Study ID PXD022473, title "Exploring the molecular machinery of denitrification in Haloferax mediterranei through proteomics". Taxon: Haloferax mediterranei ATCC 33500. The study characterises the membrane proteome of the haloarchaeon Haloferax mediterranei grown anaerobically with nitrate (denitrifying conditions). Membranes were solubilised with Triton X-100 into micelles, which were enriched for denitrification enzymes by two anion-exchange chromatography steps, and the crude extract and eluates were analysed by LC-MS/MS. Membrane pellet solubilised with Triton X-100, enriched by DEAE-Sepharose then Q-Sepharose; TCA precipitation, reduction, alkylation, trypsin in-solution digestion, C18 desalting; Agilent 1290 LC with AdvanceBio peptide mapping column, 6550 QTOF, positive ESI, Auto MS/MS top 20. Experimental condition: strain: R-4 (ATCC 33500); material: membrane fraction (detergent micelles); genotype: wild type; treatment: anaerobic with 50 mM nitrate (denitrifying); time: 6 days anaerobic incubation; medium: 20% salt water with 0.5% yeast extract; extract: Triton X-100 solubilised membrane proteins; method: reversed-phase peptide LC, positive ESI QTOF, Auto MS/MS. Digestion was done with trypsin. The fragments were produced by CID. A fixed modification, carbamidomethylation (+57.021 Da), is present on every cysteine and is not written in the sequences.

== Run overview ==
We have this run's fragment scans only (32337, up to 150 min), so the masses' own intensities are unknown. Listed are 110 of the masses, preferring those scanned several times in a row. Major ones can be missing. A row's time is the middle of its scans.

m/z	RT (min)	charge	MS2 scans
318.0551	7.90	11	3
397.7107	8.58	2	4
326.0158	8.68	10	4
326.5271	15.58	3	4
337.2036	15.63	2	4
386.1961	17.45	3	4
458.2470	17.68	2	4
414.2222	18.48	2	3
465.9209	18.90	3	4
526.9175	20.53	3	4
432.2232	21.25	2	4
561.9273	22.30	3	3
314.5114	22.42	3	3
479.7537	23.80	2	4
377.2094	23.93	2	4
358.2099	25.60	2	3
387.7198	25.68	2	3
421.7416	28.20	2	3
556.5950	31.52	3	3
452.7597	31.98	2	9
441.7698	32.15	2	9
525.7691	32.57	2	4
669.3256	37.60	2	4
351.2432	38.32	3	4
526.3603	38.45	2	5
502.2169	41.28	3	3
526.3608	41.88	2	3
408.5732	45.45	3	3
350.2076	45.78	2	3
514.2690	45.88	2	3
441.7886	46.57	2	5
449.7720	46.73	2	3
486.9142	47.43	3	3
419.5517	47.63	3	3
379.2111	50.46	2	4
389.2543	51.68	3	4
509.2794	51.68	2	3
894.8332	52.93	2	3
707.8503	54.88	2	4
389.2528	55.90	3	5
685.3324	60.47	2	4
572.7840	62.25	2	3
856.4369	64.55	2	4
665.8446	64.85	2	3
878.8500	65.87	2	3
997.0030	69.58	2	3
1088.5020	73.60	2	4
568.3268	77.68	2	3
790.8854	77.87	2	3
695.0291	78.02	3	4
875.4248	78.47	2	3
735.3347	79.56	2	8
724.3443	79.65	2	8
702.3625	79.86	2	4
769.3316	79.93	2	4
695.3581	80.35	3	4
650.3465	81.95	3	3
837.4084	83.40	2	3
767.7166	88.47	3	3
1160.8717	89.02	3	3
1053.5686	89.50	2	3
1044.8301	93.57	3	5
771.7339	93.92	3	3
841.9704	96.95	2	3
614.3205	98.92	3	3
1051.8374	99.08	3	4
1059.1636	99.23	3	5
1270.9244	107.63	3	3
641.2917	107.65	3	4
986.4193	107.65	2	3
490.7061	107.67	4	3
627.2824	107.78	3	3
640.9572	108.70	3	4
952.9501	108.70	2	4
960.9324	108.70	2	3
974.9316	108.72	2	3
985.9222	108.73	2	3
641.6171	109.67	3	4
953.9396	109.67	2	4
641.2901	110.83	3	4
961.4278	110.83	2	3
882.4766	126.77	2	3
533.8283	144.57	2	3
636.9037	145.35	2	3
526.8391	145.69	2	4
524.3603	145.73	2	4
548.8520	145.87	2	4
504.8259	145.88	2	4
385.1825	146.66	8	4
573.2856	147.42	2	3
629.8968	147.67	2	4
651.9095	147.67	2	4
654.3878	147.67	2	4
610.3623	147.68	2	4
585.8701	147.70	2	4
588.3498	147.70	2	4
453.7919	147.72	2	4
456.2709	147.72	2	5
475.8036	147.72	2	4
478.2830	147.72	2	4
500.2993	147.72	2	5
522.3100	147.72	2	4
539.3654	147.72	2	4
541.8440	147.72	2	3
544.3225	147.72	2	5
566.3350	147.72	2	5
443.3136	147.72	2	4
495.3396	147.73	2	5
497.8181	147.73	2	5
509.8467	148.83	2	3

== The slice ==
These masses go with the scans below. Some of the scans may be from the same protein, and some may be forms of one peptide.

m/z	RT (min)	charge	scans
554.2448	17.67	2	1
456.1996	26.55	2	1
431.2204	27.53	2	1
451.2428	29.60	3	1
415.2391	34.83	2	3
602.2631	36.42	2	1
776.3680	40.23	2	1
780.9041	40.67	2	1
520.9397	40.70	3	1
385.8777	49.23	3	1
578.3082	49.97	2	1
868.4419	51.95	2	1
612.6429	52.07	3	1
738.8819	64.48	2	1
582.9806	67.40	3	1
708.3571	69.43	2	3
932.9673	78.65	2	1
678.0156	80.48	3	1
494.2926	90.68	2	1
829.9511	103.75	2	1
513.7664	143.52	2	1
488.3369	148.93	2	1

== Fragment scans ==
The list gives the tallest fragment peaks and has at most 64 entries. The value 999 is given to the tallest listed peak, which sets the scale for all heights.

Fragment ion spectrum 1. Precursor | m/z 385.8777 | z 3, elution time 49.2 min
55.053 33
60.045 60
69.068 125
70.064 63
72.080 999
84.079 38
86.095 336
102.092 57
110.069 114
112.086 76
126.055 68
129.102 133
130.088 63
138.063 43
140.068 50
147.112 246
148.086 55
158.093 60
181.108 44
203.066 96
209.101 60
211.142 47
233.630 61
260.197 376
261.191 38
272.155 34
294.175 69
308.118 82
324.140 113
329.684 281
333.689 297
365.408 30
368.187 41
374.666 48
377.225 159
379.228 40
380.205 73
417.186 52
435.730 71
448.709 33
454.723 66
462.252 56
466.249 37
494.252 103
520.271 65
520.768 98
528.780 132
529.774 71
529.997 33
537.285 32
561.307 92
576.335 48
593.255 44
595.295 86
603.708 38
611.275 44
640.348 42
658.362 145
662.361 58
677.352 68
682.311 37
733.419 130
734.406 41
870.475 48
Ranking:
* VWHASLSDIK (confidence 99%)
Fragment ions: 60.045 imm S, 72.080 imm V, 86.095 imm L/I, 110.069 imm H, 129.102 y1-H2O, 130.088 y1-NH3, 147.112 y1, 181.108 int HA-CO, 203.066 int SD, 209.101 int HA, 260.197 y2, 380.205 parent-NH3³⁺, 435.730 y8²⁺, 448.709 b8²⁺, 462.252 y4, 494.252 b4, 520.271 y9-NH3²⁺, 528.780 y9²⁺, 662.361 y6, 733.419 y7, 870.475 y8

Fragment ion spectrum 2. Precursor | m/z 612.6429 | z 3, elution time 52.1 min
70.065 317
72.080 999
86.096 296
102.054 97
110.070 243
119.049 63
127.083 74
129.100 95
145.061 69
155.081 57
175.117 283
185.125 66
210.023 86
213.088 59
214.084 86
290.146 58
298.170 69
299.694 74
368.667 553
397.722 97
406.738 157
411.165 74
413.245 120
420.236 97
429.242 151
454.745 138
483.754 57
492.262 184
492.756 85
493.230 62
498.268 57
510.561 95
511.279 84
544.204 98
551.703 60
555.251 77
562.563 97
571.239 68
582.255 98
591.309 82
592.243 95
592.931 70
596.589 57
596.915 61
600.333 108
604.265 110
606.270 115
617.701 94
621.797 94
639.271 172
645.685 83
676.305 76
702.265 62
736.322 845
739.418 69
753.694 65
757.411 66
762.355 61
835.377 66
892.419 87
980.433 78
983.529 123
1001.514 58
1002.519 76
Ranking:
* [Carbamyl]-LKQLTETSGVPGYEDR (confidence 50%)
* LK[Carbamyl]QLTETSGVPGYEDR (confidence 35%)
Fragment ions (best match): 70.065 imm P, 72.080 imm V, 86.096 imm L/I, 102.054 imm E, 129.100 a1, 145.061 int SG, 155.081 int PG, 175.117 y1, 290.146 y2, 368.667 y6²⁺, 413.245 b3, 420.236 b7-H2O²⁺, 429.242 b7²⁺, 492.262 b9-H2O²⁺, 492.756 b9-NH3²⁺, 582.255 y4, 639.271 y5, 736.322 y6, 892.419 y8, 983.529 b9-H2O, 1001.514 b9

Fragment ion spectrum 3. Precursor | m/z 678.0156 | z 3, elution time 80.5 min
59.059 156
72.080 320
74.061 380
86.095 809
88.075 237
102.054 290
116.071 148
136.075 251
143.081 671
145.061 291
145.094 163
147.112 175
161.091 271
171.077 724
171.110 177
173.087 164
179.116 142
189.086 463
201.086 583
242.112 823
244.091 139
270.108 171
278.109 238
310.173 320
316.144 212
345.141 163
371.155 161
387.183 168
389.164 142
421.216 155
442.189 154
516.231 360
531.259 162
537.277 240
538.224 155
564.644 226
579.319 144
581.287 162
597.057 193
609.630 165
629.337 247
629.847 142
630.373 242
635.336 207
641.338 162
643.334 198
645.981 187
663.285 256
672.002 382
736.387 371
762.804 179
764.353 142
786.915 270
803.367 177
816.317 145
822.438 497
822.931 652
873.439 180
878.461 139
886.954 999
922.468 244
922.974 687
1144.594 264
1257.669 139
Ranking:
* STAEATDVIASLTHPVEYK (confidence 99%)
Fragment ions: 72.080 imm V, 74.061 y1²⁺, 86.095 imm L/I, 102.054 imm E, 136.075 imm Y, 147.112 y1, 161.091 a2, 171.077 b2-H2O, 189.086 b2, 201.086 int AE, 242.112 b3-H2O, 310.173 y2, 371.155 b4-H2O, 387.183 int ATDV, 389.164 b4, 442.189 b5-H2O, 537.277 y9²⁺, 629.337 y11²⁺, 635.336 y5, 672.002 parent-H2O³⁺, 736.387 y13²⁺, 786.915 y14²⁺, 822.438 y15²⁺, 873.439 y7, 886.954 y16²⁺, 922.468 y17²⁺, 1144.594 y10, 1257.669 y11

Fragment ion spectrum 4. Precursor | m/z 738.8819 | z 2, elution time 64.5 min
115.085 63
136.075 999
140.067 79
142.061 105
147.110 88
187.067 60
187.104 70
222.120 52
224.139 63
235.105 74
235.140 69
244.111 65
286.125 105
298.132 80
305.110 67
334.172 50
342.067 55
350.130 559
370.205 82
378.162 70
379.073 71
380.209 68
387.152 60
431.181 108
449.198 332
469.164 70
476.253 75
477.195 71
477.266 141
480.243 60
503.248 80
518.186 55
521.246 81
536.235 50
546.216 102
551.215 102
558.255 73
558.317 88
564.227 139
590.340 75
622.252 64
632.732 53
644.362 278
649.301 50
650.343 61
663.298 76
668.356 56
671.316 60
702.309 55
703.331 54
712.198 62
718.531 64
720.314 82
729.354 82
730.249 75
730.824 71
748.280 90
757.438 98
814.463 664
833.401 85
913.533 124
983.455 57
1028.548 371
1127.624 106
Ranking:
* DAYVDVGLPAETVK (confidence 99%)
Fragment ions: 136.075 imm Y, 147.110 y1, 187.067 b2, 235.105 int AY, 334.172 int AYV, 350.130 b3, 378.162 int YVD, 449.198 b4, 536.235 a5, 546.216 b5-H2O, 564.227 b5, 644.362 y6, 663.298 b6, 702.309 b7-H2O, 720.314 b7, 757.438 y7, 814.463 y8, 833.401 b8, 913.533 y9, 1028.548 y10, 1127.624 y11

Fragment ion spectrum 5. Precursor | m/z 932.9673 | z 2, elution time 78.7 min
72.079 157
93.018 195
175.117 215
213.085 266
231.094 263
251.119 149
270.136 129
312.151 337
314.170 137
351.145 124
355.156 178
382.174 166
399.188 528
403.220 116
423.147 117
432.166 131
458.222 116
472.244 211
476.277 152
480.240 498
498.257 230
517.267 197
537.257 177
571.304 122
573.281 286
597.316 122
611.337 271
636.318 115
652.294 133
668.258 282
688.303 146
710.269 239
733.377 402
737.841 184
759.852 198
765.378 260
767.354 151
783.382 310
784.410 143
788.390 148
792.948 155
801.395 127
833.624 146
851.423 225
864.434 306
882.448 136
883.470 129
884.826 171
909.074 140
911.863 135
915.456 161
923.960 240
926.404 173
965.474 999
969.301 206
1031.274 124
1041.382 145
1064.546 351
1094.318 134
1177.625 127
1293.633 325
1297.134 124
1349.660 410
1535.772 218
Ranking:
* ETVSVGDLVTMEQTTVR (confidence 99%)
Fragment ions: 72.079 imm V, 175.117 y1, 213.085 b2-H2O, 231.094 b2, 312.151 b3-H2O, 399.188 b4-H2O, 476.277 y4, 498.257 b5-H2O, 573.281 b6, 688.303 b7, 733.377 y6, 783.382 b8-H2O, 801.395 b8, 864.434 y7, 882.448 b9-H2O, 923.960 parent-H2O²⁺, 965.474 y8, 1064.546 y9, 1177.625 y10, 1349.660 y12, 1535.772 y14

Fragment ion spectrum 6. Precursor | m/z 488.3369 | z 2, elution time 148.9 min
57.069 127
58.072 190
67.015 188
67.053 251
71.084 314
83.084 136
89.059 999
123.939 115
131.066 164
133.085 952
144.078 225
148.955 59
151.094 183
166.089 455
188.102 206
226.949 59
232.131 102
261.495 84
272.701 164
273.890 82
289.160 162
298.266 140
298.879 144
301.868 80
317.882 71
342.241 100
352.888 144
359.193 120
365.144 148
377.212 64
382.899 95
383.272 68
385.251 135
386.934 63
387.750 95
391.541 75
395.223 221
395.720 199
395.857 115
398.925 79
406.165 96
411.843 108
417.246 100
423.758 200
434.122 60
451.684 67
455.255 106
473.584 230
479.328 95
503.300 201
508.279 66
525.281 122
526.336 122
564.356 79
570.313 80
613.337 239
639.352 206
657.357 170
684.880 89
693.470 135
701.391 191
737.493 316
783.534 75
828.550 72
Ranking: no confident match

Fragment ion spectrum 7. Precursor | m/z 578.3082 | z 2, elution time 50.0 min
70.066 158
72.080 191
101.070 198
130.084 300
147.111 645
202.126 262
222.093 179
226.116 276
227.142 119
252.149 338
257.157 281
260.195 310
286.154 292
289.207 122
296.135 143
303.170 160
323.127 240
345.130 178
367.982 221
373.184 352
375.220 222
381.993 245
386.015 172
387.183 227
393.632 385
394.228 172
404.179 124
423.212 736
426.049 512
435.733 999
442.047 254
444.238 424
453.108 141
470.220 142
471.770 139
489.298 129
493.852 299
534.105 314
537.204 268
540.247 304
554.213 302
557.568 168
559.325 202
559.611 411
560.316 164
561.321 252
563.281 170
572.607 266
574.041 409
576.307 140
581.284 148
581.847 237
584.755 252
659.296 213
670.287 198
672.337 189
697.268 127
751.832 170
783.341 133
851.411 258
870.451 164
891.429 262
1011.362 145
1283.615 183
The same neutral mass as scan 1, at another charge. The peaks in common include scan 1's y1, y2 and y8²⁺.
Ranking:
* VWHASLSDIK (confidence 90%)
Fragment ions: 72.080 imm V, 130.084 y1-NH3, 147.111 y1, 260.195 y2, 286.154 b2, 296.135 int HAS, 375.220 y3, 423.212 b3, 435.733 y8²⁺, 444.238 y4-H2O, 581.284 b5, 870.451 y8

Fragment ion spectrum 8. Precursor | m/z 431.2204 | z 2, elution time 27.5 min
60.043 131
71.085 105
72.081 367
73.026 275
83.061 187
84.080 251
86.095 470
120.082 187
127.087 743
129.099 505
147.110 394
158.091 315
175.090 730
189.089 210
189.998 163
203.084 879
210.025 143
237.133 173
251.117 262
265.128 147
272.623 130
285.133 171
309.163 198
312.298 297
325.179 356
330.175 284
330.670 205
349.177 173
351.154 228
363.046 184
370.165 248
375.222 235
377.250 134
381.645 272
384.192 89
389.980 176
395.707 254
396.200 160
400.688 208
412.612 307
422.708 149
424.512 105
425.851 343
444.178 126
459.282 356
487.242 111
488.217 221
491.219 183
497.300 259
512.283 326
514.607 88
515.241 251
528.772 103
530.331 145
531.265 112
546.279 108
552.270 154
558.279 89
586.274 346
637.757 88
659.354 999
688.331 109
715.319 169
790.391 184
Ranking:
* AMFHVEK (confidence 99%)
Fragment ions: 72.081 imm V, 84.080 imm K-NH3, 120.082 imm F, 147.110 y1, 175.090 a2, 203.084 b2, 330.175 y5²⁺, 375.222 y3, 395.707 y6²⁺, 422.708 parent-NH3²⁺, 512.283 y4, 515.241 int MFHV, 558.279 a5, 586.274 b5, 659.354 y5, 715.319 b6, 790.391 y6

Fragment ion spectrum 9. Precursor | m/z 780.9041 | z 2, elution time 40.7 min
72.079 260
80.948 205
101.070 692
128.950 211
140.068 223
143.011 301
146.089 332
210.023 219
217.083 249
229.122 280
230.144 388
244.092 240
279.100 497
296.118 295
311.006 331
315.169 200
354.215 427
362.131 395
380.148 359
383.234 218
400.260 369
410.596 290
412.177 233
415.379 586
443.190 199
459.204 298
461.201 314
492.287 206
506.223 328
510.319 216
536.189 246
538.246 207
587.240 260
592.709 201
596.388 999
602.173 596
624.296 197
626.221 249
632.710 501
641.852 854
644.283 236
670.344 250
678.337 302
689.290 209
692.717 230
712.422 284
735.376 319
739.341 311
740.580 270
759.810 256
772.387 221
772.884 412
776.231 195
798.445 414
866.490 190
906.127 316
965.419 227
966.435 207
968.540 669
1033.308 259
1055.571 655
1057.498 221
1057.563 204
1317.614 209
Ranking:
* YDQVSGISDPVRPK (confidence 90%)
Fragment ions: 72.079 imm V, 101.070 imm Q, 279.100 b2, 383.234 y3-NH3, 400.260 y3, 506.223 b4, 596.388 y5, 641.852 y12²⁺, 772.387 parent-NH3²⁺, 772.884 parent-NH3²⁺ iso1, 798.445 y7, 965.419 b9, 968.540 y9, 1055.571 y10

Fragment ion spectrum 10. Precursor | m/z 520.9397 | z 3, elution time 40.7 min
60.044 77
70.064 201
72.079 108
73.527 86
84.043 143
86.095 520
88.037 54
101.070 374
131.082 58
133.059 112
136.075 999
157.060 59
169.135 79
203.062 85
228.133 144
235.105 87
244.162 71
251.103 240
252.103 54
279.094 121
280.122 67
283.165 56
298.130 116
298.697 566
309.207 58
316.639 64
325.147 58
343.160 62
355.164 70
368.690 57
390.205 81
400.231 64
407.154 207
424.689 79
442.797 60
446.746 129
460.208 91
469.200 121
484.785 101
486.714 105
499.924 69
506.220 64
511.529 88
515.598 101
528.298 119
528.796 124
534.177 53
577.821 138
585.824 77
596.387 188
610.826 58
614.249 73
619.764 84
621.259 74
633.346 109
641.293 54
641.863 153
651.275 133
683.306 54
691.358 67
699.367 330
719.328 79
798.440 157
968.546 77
Same neutral mass as scan 9, at another charge and at about the same time. Recurring here: scan 9's b2, b4, y5, y7, y9 and y12²⁺.
Ranking:
* YDQVSGISDPVRPK (confidence 99%)
Fragment ions: 60.044 imm S, 70.064 imm P, 72.079 imm V, 84.043 imm Q-NH3, 86.095 imm L/I, 88.037 imm D, 101.070 imm Q, 136.075 imm Y, 228.133 int QV, 244.162 y2, 251.103 a2, 279.094 b2, 298.697 y5²⁺, 343.160 int DQV, 407.154 b3, 484.785 y9²⁺, 506.220 b4, 528.298 y10²⁺, 528.796 y10²⁺ iso1, 577.821 y11²⁺, 596.387 y5, 633.346 y12-NH3²⁺, 641.863 y12²⁺, 699.367 y13²⁺, 798.440 y7, 968.546 y9

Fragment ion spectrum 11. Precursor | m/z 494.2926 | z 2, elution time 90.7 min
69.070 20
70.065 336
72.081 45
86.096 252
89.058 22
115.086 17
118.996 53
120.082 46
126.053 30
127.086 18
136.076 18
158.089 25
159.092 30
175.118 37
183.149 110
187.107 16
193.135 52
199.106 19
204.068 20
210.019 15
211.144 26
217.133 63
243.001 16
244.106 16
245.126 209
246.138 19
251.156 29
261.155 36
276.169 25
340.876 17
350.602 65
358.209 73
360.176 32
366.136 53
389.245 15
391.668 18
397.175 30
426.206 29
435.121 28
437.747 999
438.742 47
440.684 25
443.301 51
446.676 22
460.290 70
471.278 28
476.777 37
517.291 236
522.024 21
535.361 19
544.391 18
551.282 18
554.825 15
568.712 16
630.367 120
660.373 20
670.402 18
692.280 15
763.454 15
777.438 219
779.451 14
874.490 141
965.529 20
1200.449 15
Ranking:
* IPFLGWVR (confidence 99%)
Fragment ions: 70.065 imm P, 72.081 imm V, 86.096 imm L/I, 120.082 imm F, 159.092 imm W, 175.118 y1, 183.149 a2, 193.135 b2-H2O, 211.144 b2, 217.133 int PF-CO, 244.106 int GW, 245.126 int PF, 358.209 b3, 437.747 y7²⁺, 517.291 y4, 630.367 y5, 777.438 y6, 874.490 y7

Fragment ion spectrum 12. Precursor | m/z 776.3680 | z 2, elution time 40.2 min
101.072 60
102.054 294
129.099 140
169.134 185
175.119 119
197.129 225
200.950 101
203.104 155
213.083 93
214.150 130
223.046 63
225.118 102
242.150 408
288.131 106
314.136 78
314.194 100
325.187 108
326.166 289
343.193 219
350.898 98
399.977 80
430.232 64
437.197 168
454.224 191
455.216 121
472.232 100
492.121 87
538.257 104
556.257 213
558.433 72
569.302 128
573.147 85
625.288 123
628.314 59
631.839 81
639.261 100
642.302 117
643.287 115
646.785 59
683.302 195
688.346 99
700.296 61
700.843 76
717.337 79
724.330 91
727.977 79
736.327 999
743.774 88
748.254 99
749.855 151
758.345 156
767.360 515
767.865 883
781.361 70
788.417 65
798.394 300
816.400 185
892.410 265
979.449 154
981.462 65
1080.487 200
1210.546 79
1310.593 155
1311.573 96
Ranking:
* QLTETSGVPGYEDR (confidence 99%)
Fragment ions: 101.072 a1, 102.054 imm E, 169.134 int VP-CO, 175.119 y1, 197.129 int VP, 214.150 a2, 225.118 b2-NH3, 242.150 b2, 325.187 b3-H2O, 326.166 b3-NH3, 343.193 b3, 454.224 b4-H2O, 455.216 b4-NH3, 472.232 b4, 556.257 b5-NH3, 639.261 y5, 642.302 b6-H2O, 643.287 b6-NH3, 646.785 y12-H2O²⁺, 717.337 b7, 736.327 y6, 767.360 parent-H2O²⁺, 767.865 parent-NH3²⁺, 798.394 b8-H2O, 816.400 b8, 892.410 y8, 979.449 y9, 1080.487 y10, 1310.593 y12

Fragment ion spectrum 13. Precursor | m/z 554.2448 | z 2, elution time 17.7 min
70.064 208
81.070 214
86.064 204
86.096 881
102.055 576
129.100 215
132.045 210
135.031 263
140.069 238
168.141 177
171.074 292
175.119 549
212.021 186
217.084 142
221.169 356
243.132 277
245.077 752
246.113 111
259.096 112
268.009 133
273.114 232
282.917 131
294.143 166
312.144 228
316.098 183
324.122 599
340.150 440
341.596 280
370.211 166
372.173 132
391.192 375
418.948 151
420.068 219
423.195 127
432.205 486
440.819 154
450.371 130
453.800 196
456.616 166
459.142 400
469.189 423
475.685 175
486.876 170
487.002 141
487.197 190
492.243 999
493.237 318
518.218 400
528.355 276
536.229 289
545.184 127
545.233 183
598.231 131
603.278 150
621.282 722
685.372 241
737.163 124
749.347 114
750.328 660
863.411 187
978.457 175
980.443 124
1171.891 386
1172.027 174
Ranking:
* EDLEETTDR (confidence 99%)
Fragment ions: 86.096 imm L/I, 102.055 a1, 175.119 y1, 217.084 a2, 243.132 int LE, 245.077 b2, 273.114 y2-NH3, 340.150 b3-H2O, 391.192 y3, 432.205 y7²⁺, 469.189 b4-H2O, 487.197 b4, 492.243 y4, 545.233 parent-H2O²⁺, 598.231 b5-H2O, 603.278 y5-H2O, 621.282 y5, 750.328 y6, 863.411 y7

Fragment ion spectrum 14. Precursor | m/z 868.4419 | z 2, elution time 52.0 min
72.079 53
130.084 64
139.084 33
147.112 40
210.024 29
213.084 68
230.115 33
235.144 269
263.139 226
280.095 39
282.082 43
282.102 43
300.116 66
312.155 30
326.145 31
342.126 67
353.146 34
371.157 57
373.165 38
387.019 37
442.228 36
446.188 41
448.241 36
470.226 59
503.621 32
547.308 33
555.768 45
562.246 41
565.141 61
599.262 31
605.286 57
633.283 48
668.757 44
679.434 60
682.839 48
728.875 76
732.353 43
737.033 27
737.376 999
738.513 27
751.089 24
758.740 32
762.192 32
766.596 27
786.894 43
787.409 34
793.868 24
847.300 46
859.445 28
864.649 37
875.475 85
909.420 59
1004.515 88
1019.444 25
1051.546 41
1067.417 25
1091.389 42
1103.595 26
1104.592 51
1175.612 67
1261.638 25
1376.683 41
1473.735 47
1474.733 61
Ranking:
* YVPDSAVEGTAVVTAEK (confidence 99%)
Fragment ions: 72.079 imm V, 130.084 y1-NH3, 147.112 y1, 213.084 int PD, 230.115 int GTA, 235.144 a2, 263.139 b2, 300.116 int PDS, 312.155 int VPD, 371.157 int PDSA, 448.241 y4, 470.226 int PDSAV, 547.308 y5, 562.246 b5, 599.262 int PDSAVE, 605.286 a6, 633.283 b6, 728.875 y15-NH3²⁺, 732.353 b7, 737.376 y15²⁺, 786.894 y16²⁺, 859.445 parent-H2O²⁺, 875.475 y9, 1004.515 y10, 1103.595 y11, 1376.683 y14, 1473.735 y15, 1474.733 y15 iso1

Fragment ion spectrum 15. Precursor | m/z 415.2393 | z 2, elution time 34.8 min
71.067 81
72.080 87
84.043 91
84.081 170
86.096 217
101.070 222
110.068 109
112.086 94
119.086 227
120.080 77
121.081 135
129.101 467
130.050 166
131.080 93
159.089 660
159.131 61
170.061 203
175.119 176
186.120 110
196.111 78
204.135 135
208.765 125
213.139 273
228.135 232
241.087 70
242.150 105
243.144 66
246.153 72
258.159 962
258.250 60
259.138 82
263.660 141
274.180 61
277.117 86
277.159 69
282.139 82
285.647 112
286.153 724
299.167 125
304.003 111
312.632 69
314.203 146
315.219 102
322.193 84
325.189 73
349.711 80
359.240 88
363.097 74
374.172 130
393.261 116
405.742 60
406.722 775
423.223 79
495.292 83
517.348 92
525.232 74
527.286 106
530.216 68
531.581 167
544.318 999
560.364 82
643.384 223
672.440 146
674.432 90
Ranking:
* WVQGIAR (confidence 99%)
Fragment ions: 72.080 imm V, 84.043 imm Q-NH3, 86.096 imm L/I, 101.070 imm Q, 112.086 imm R-NH3, 159.089 imm W, 175.119 y1, 228.135 int VQ, 242.150 int GIA, 246.153 y2, 258.159 a2, 286.153 b2, 322.193 y6²⁺, 359.240 y3, 406.722 parent-NH3²⁺, 527.286 y5-NH3, 544.318 y5, 643.384 y6

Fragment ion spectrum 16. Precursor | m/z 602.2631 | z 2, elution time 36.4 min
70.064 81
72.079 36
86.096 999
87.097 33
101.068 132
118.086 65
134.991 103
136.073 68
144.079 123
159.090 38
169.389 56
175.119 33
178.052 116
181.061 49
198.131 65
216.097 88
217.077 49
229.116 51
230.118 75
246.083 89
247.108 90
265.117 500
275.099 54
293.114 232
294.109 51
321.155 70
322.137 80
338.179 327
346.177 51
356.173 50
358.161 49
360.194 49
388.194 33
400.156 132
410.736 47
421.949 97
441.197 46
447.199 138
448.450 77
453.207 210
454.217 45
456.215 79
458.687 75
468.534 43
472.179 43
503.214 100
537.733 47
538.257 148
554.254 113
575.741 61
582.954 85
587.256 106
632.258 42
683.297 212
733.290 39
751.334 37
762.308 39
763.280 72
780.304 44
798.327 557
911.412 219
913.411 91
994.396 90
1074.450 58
Ranking:
* EYLDETDYR (confidence 99%)
Fragment ions: 86.096 imm L/I, 175.119 y1, 229.116 int LD, 265.117 a2, 275.099 b2-H2O, 293.114 b2, 321.155 y2-NH3, 338.179 y2, 358.161 int LDE, 388.194 b3-H2O, 447.199 y7-H2O²⁺, 453.207 y3, 456.215 y7²⁺, 503.214 b4-H2O, 537.733 y8²⁺, 554.254 y4, 632.258 b5-H2O, 683.297 y5, 733.290 b6-H2O, 780.304 y6-H2O, 798.327 y6, 911.412 y7

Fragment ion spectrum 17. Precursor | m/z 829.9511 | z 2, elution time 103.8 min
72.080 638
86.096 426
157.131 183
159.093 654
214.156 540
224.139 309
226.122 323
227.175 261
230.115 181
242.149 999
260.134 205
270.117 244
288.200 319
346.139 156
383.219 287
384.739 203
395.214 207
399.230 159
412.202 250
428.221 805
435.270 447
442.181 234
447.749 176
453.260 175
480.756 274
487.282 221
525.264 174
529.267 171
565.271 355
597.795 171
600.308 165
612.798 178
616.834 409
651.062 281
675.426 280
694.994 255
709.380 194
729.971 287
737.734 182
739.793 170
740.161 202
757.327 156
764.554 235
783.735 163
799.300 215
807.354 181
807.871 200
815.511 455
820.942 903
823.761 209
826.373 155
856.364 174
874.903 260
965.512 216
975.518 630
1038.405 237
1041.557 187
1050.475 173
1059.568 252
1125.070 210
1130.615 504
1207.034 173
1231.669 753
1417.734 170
Ranking:
* QLWTADEGPLLFIR (confidence 99%)
Fragment ions: 86.096 imm L/I, 159.093 imm W, 214.156 a2, 224.139 b2-H2O, 227.175 int LL, 242.149 b2, 288.200 y2, 428.221 b3, 435.270 y3, 529.267 b4, 600.308 b5, 709.380 y12²⁺, 815.511 y7, 820.942 parent-H2O²⁺, 826.373 b7-H2O, 1041.557 y9-H2O, 1059.568 y9, 1130.615 y10, 1231.669 y11, 1417.734 y12

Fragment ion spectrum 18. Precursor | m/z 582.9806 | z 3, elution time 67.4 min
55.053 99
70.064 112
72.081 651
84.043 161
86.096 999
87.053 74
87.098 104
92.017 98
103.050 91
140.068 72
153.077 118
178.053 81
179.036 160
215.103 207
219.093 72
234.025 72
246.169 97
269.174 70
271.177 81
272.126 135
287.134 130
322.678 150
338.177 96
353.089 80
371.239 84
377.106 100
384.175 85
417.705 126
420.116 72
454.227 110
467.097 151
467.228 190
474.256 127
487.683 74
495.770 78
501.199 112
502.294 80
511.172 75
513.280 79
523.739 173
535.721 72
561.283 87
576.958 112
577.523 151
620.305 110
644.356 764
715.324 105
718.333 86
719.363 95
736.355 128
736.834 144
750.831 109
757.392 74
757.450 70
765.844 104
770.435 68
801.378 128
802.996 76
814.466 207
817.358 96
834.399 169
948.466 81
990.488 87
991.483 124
Ranking:
* VK[Carbamyl]DAYVDVGLPAETVK (confidence 20%)
* [Carbamyl]-VKDAYVDVGLPAETVK (confidence 15%)
Fragment ions (best match): 70.064 imm P, 72.081 imm V, 86.096 imm L/I, 87.098 imm L/I iso1, 215.103 int VD, 271.177 b2, 272.126 int DVG, 287.134 int K[Carbamyl]D, 322.678 y6²⁺, 417.705 b7²⁺, 620.305 b5, 644.356 y6, 719.363 b6, 757.450 y7, 814.466 y8, 817.358 b7-NH3, 834.399 b7, 990.488 b9

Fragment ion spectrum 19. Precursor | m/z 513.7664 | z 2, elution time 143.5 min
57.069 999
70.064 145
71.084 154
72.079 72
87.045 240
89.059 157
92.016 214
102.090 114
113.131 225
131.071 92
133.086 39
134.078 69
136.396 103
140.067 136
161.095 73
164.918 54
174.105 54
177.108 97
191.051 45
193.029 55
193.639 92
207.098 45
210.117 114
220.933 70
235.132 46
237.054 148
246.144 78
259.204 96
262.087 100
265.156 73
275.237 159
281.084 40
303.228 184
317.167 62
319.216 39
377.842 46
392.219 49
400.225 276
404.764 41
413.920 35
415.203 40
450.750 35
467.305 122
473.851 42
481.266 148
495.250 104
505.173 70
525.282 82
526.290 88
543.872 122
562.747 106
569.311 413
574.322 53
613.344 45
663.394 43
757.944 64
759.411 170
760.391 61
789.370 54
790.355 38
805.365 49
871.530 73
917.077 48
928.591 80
Ranking: not identified

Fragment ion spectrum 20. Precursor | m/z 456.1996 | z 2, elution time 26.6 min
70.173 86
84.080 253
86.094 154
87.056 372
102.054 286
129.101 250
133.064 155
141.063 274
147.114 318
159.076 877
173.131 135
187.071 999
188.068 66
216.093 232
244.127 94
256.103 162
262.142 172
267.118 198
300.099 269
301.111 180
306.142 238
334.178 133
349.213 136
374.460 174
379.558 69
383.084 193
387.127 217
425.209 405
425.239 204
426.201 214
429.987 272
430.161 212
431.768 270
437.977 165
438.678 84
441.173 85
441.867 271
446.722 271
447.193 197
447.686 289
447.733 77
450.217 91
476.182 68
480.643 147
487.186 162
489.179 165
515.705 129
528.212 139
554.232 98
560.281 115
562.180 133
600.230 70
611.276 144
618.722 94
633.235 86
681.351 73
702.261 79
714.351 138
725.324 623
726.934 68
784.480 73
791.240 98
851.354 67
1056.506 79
Ranking:
* GENWYDK (confidence 99%)
Fragment ions: 84.080 imm K-NH3, 87.056 imm N, 102.054 imm E, 129.101 y1-H2O, 147.114 y1, 159.076 a2, 187.071 b2, 244.127 y2-H2O, 262.142 y2, 301.111 b3, 306.142 y4²⁺, 425.209 y3, 447.193 parent-H2O²⁺, 447.686 parent-NH3²⁺, 487.186 b4, 611.276 y4, 633.235 b5-NH3, 725.324 y5

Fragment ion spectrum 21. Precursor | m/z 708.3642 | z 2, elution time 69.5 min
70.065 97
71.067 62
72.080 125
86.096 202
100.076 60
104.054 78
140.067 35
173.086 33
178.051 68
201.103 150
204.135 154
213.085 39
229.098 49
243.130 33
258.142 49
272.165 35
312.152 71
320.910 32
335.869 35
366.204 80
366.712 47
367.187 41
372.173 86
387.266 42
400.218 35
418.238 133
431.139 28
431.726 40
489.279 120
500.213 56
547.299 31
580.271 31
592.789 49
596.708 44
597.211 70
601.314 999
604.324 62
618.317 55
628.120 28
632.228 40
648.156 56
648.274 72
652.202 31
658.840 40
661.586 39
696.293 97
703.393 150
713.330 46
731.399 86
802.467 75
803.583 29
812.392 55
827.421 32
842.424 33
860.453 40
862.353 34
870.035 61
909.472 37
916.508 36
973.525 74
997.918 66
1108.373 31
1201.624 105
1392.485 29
Ranking:
* VDPMGNVVGTIEGK (confidence 99%)
Fragment ions: 70.065 imm P, 72.080 imm V, 86.096 imm L/I, 104.054 imm M, 201.103 int PM-CO, 204.135 y2, 213.085 int DP, 229.098 int PM, 258.142 int VGT, 312.152 b3, 500.213 b5, 547.299 y5, 601.314 y12²⁺, 604.324 y6, 658.840 y13²⁺, 696.293 b7-NH3, 703.393 y7, 713.330 b7, 802.467 y8, 812.392 b8, 916.508 y9, 973.525 y10, 1201.624 y12

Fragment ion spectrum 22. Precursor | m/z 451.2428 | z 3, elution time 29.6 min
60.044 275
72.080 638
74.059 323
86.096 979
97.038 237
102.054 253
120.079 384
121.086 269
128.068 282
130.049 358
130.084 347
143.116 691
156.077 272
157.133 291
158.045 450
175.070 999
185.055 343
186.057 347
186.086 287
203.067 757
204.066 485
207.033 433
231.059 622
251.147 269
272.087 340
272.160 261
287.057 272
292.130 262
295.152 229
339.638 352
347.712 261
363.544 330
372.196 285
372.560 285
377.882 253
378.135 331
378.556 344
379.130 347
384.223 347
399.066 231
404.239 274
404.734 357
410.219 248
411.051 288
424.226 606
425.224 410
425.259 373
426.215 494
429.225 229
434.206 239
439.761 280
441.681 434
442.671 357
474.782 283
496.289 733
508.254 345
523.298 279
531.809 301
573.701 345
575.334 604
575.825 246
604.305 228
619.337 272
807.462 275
Ranking:
* DSSAIANPK[Carbamyl]IHR (confidence 35%)
Fragment ions: 60.044 imm S, 86.096 imm L/I, 175.070 a2, 185.055 b2-H2O, 203.067 b2, 272.087 b3-H2O, 272.160 int SAI, 295.152 y2-NH3, 404.239 y6²⁺, 425.259 y3, 496.289 y8²⁺, 523.298 y9-NH3²⁺, 531.809 y9²⁺, 575.334 y10²⁺, 807.462 y6

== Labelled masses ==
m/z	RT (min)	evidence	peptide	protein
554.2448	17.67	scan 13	EDLEETTDR	frvX
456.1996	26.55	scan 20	GENWYDK	sec11
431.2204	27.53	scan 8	AMFHVEK	sec11
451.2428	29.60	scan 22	DSSAIANPK[Carbamyl]IHR (only a guess)	frvX, if the peptide is right
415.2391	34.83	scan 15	WVQGIAR	sec11
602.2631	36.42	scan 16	EYLDETDYR	Lrp/AsnC family transcription regulator (M0JAY0)
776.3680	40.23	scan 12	QLTETSGVPGYEDR	frvX
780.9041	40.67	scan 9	YDQVSGISDPVRPK	sec11
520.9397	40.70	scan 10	YDQVSGISDPVRPK	sec11
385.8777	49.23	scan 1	VWHASLSDIK	Lrp/AsnC family transcription regulator (M0JAY0)
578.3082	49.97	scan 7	VWHASLSDIK	Lrp/AsnC family transcription regulator (M0JAY0)
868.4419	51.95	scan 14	YVPDSAVEGTAVVTAEK	sec11
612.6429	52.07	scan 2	[Carbamyl]-LKQLTETSGVPGYEDR (site uncertain)	frvX
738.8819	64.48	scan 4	DAYVDVGLPAETVK	frvX
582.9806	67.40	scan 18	VK[Carbamyl]DAYVDVGLPAETVK (only a guess)	frvX, if the peptide is right
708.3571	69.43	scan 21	VDPMGNVVGTIEGK	frvX
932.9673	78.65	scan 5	ETVSVGDLVTMEQTTVR	frvX
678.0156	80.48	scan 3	STAEATDVIASLTHPVEYK	phaAa
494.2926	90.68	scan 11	IPFLGWVR	sec11
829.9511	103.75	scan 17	QLWTADEGPLLFIR	sec11
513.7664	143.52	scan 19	unassigned	-
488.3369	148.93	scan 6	unassigned	-

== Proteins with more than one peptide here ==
- Scans 1, 7 and 16: 2 peptides of Lrp/AsnC family transcription regulator (C439_00230, M0JAY0). These scans cover residues 30-38 and 138-147 of its 183 residues.
- Scans 2, 4, 5, 12, 13 and 21: 6 peptides of Endoglucanase (frvX, I3R2Q9). These scans cover residues 8-23, 30-38, 41-54 and 133-163 of its 348 residues. Scans 18 and 22 may belong here too.
- Scans 8, 9, 10, 11, 14, 15, 17 and 20: 7 peptides of Signal peptidase (sec11, I3R0I7). These scans cover residues 26-39, 91-107, 139-152, 186-206 and 209-216 of its 291 residues.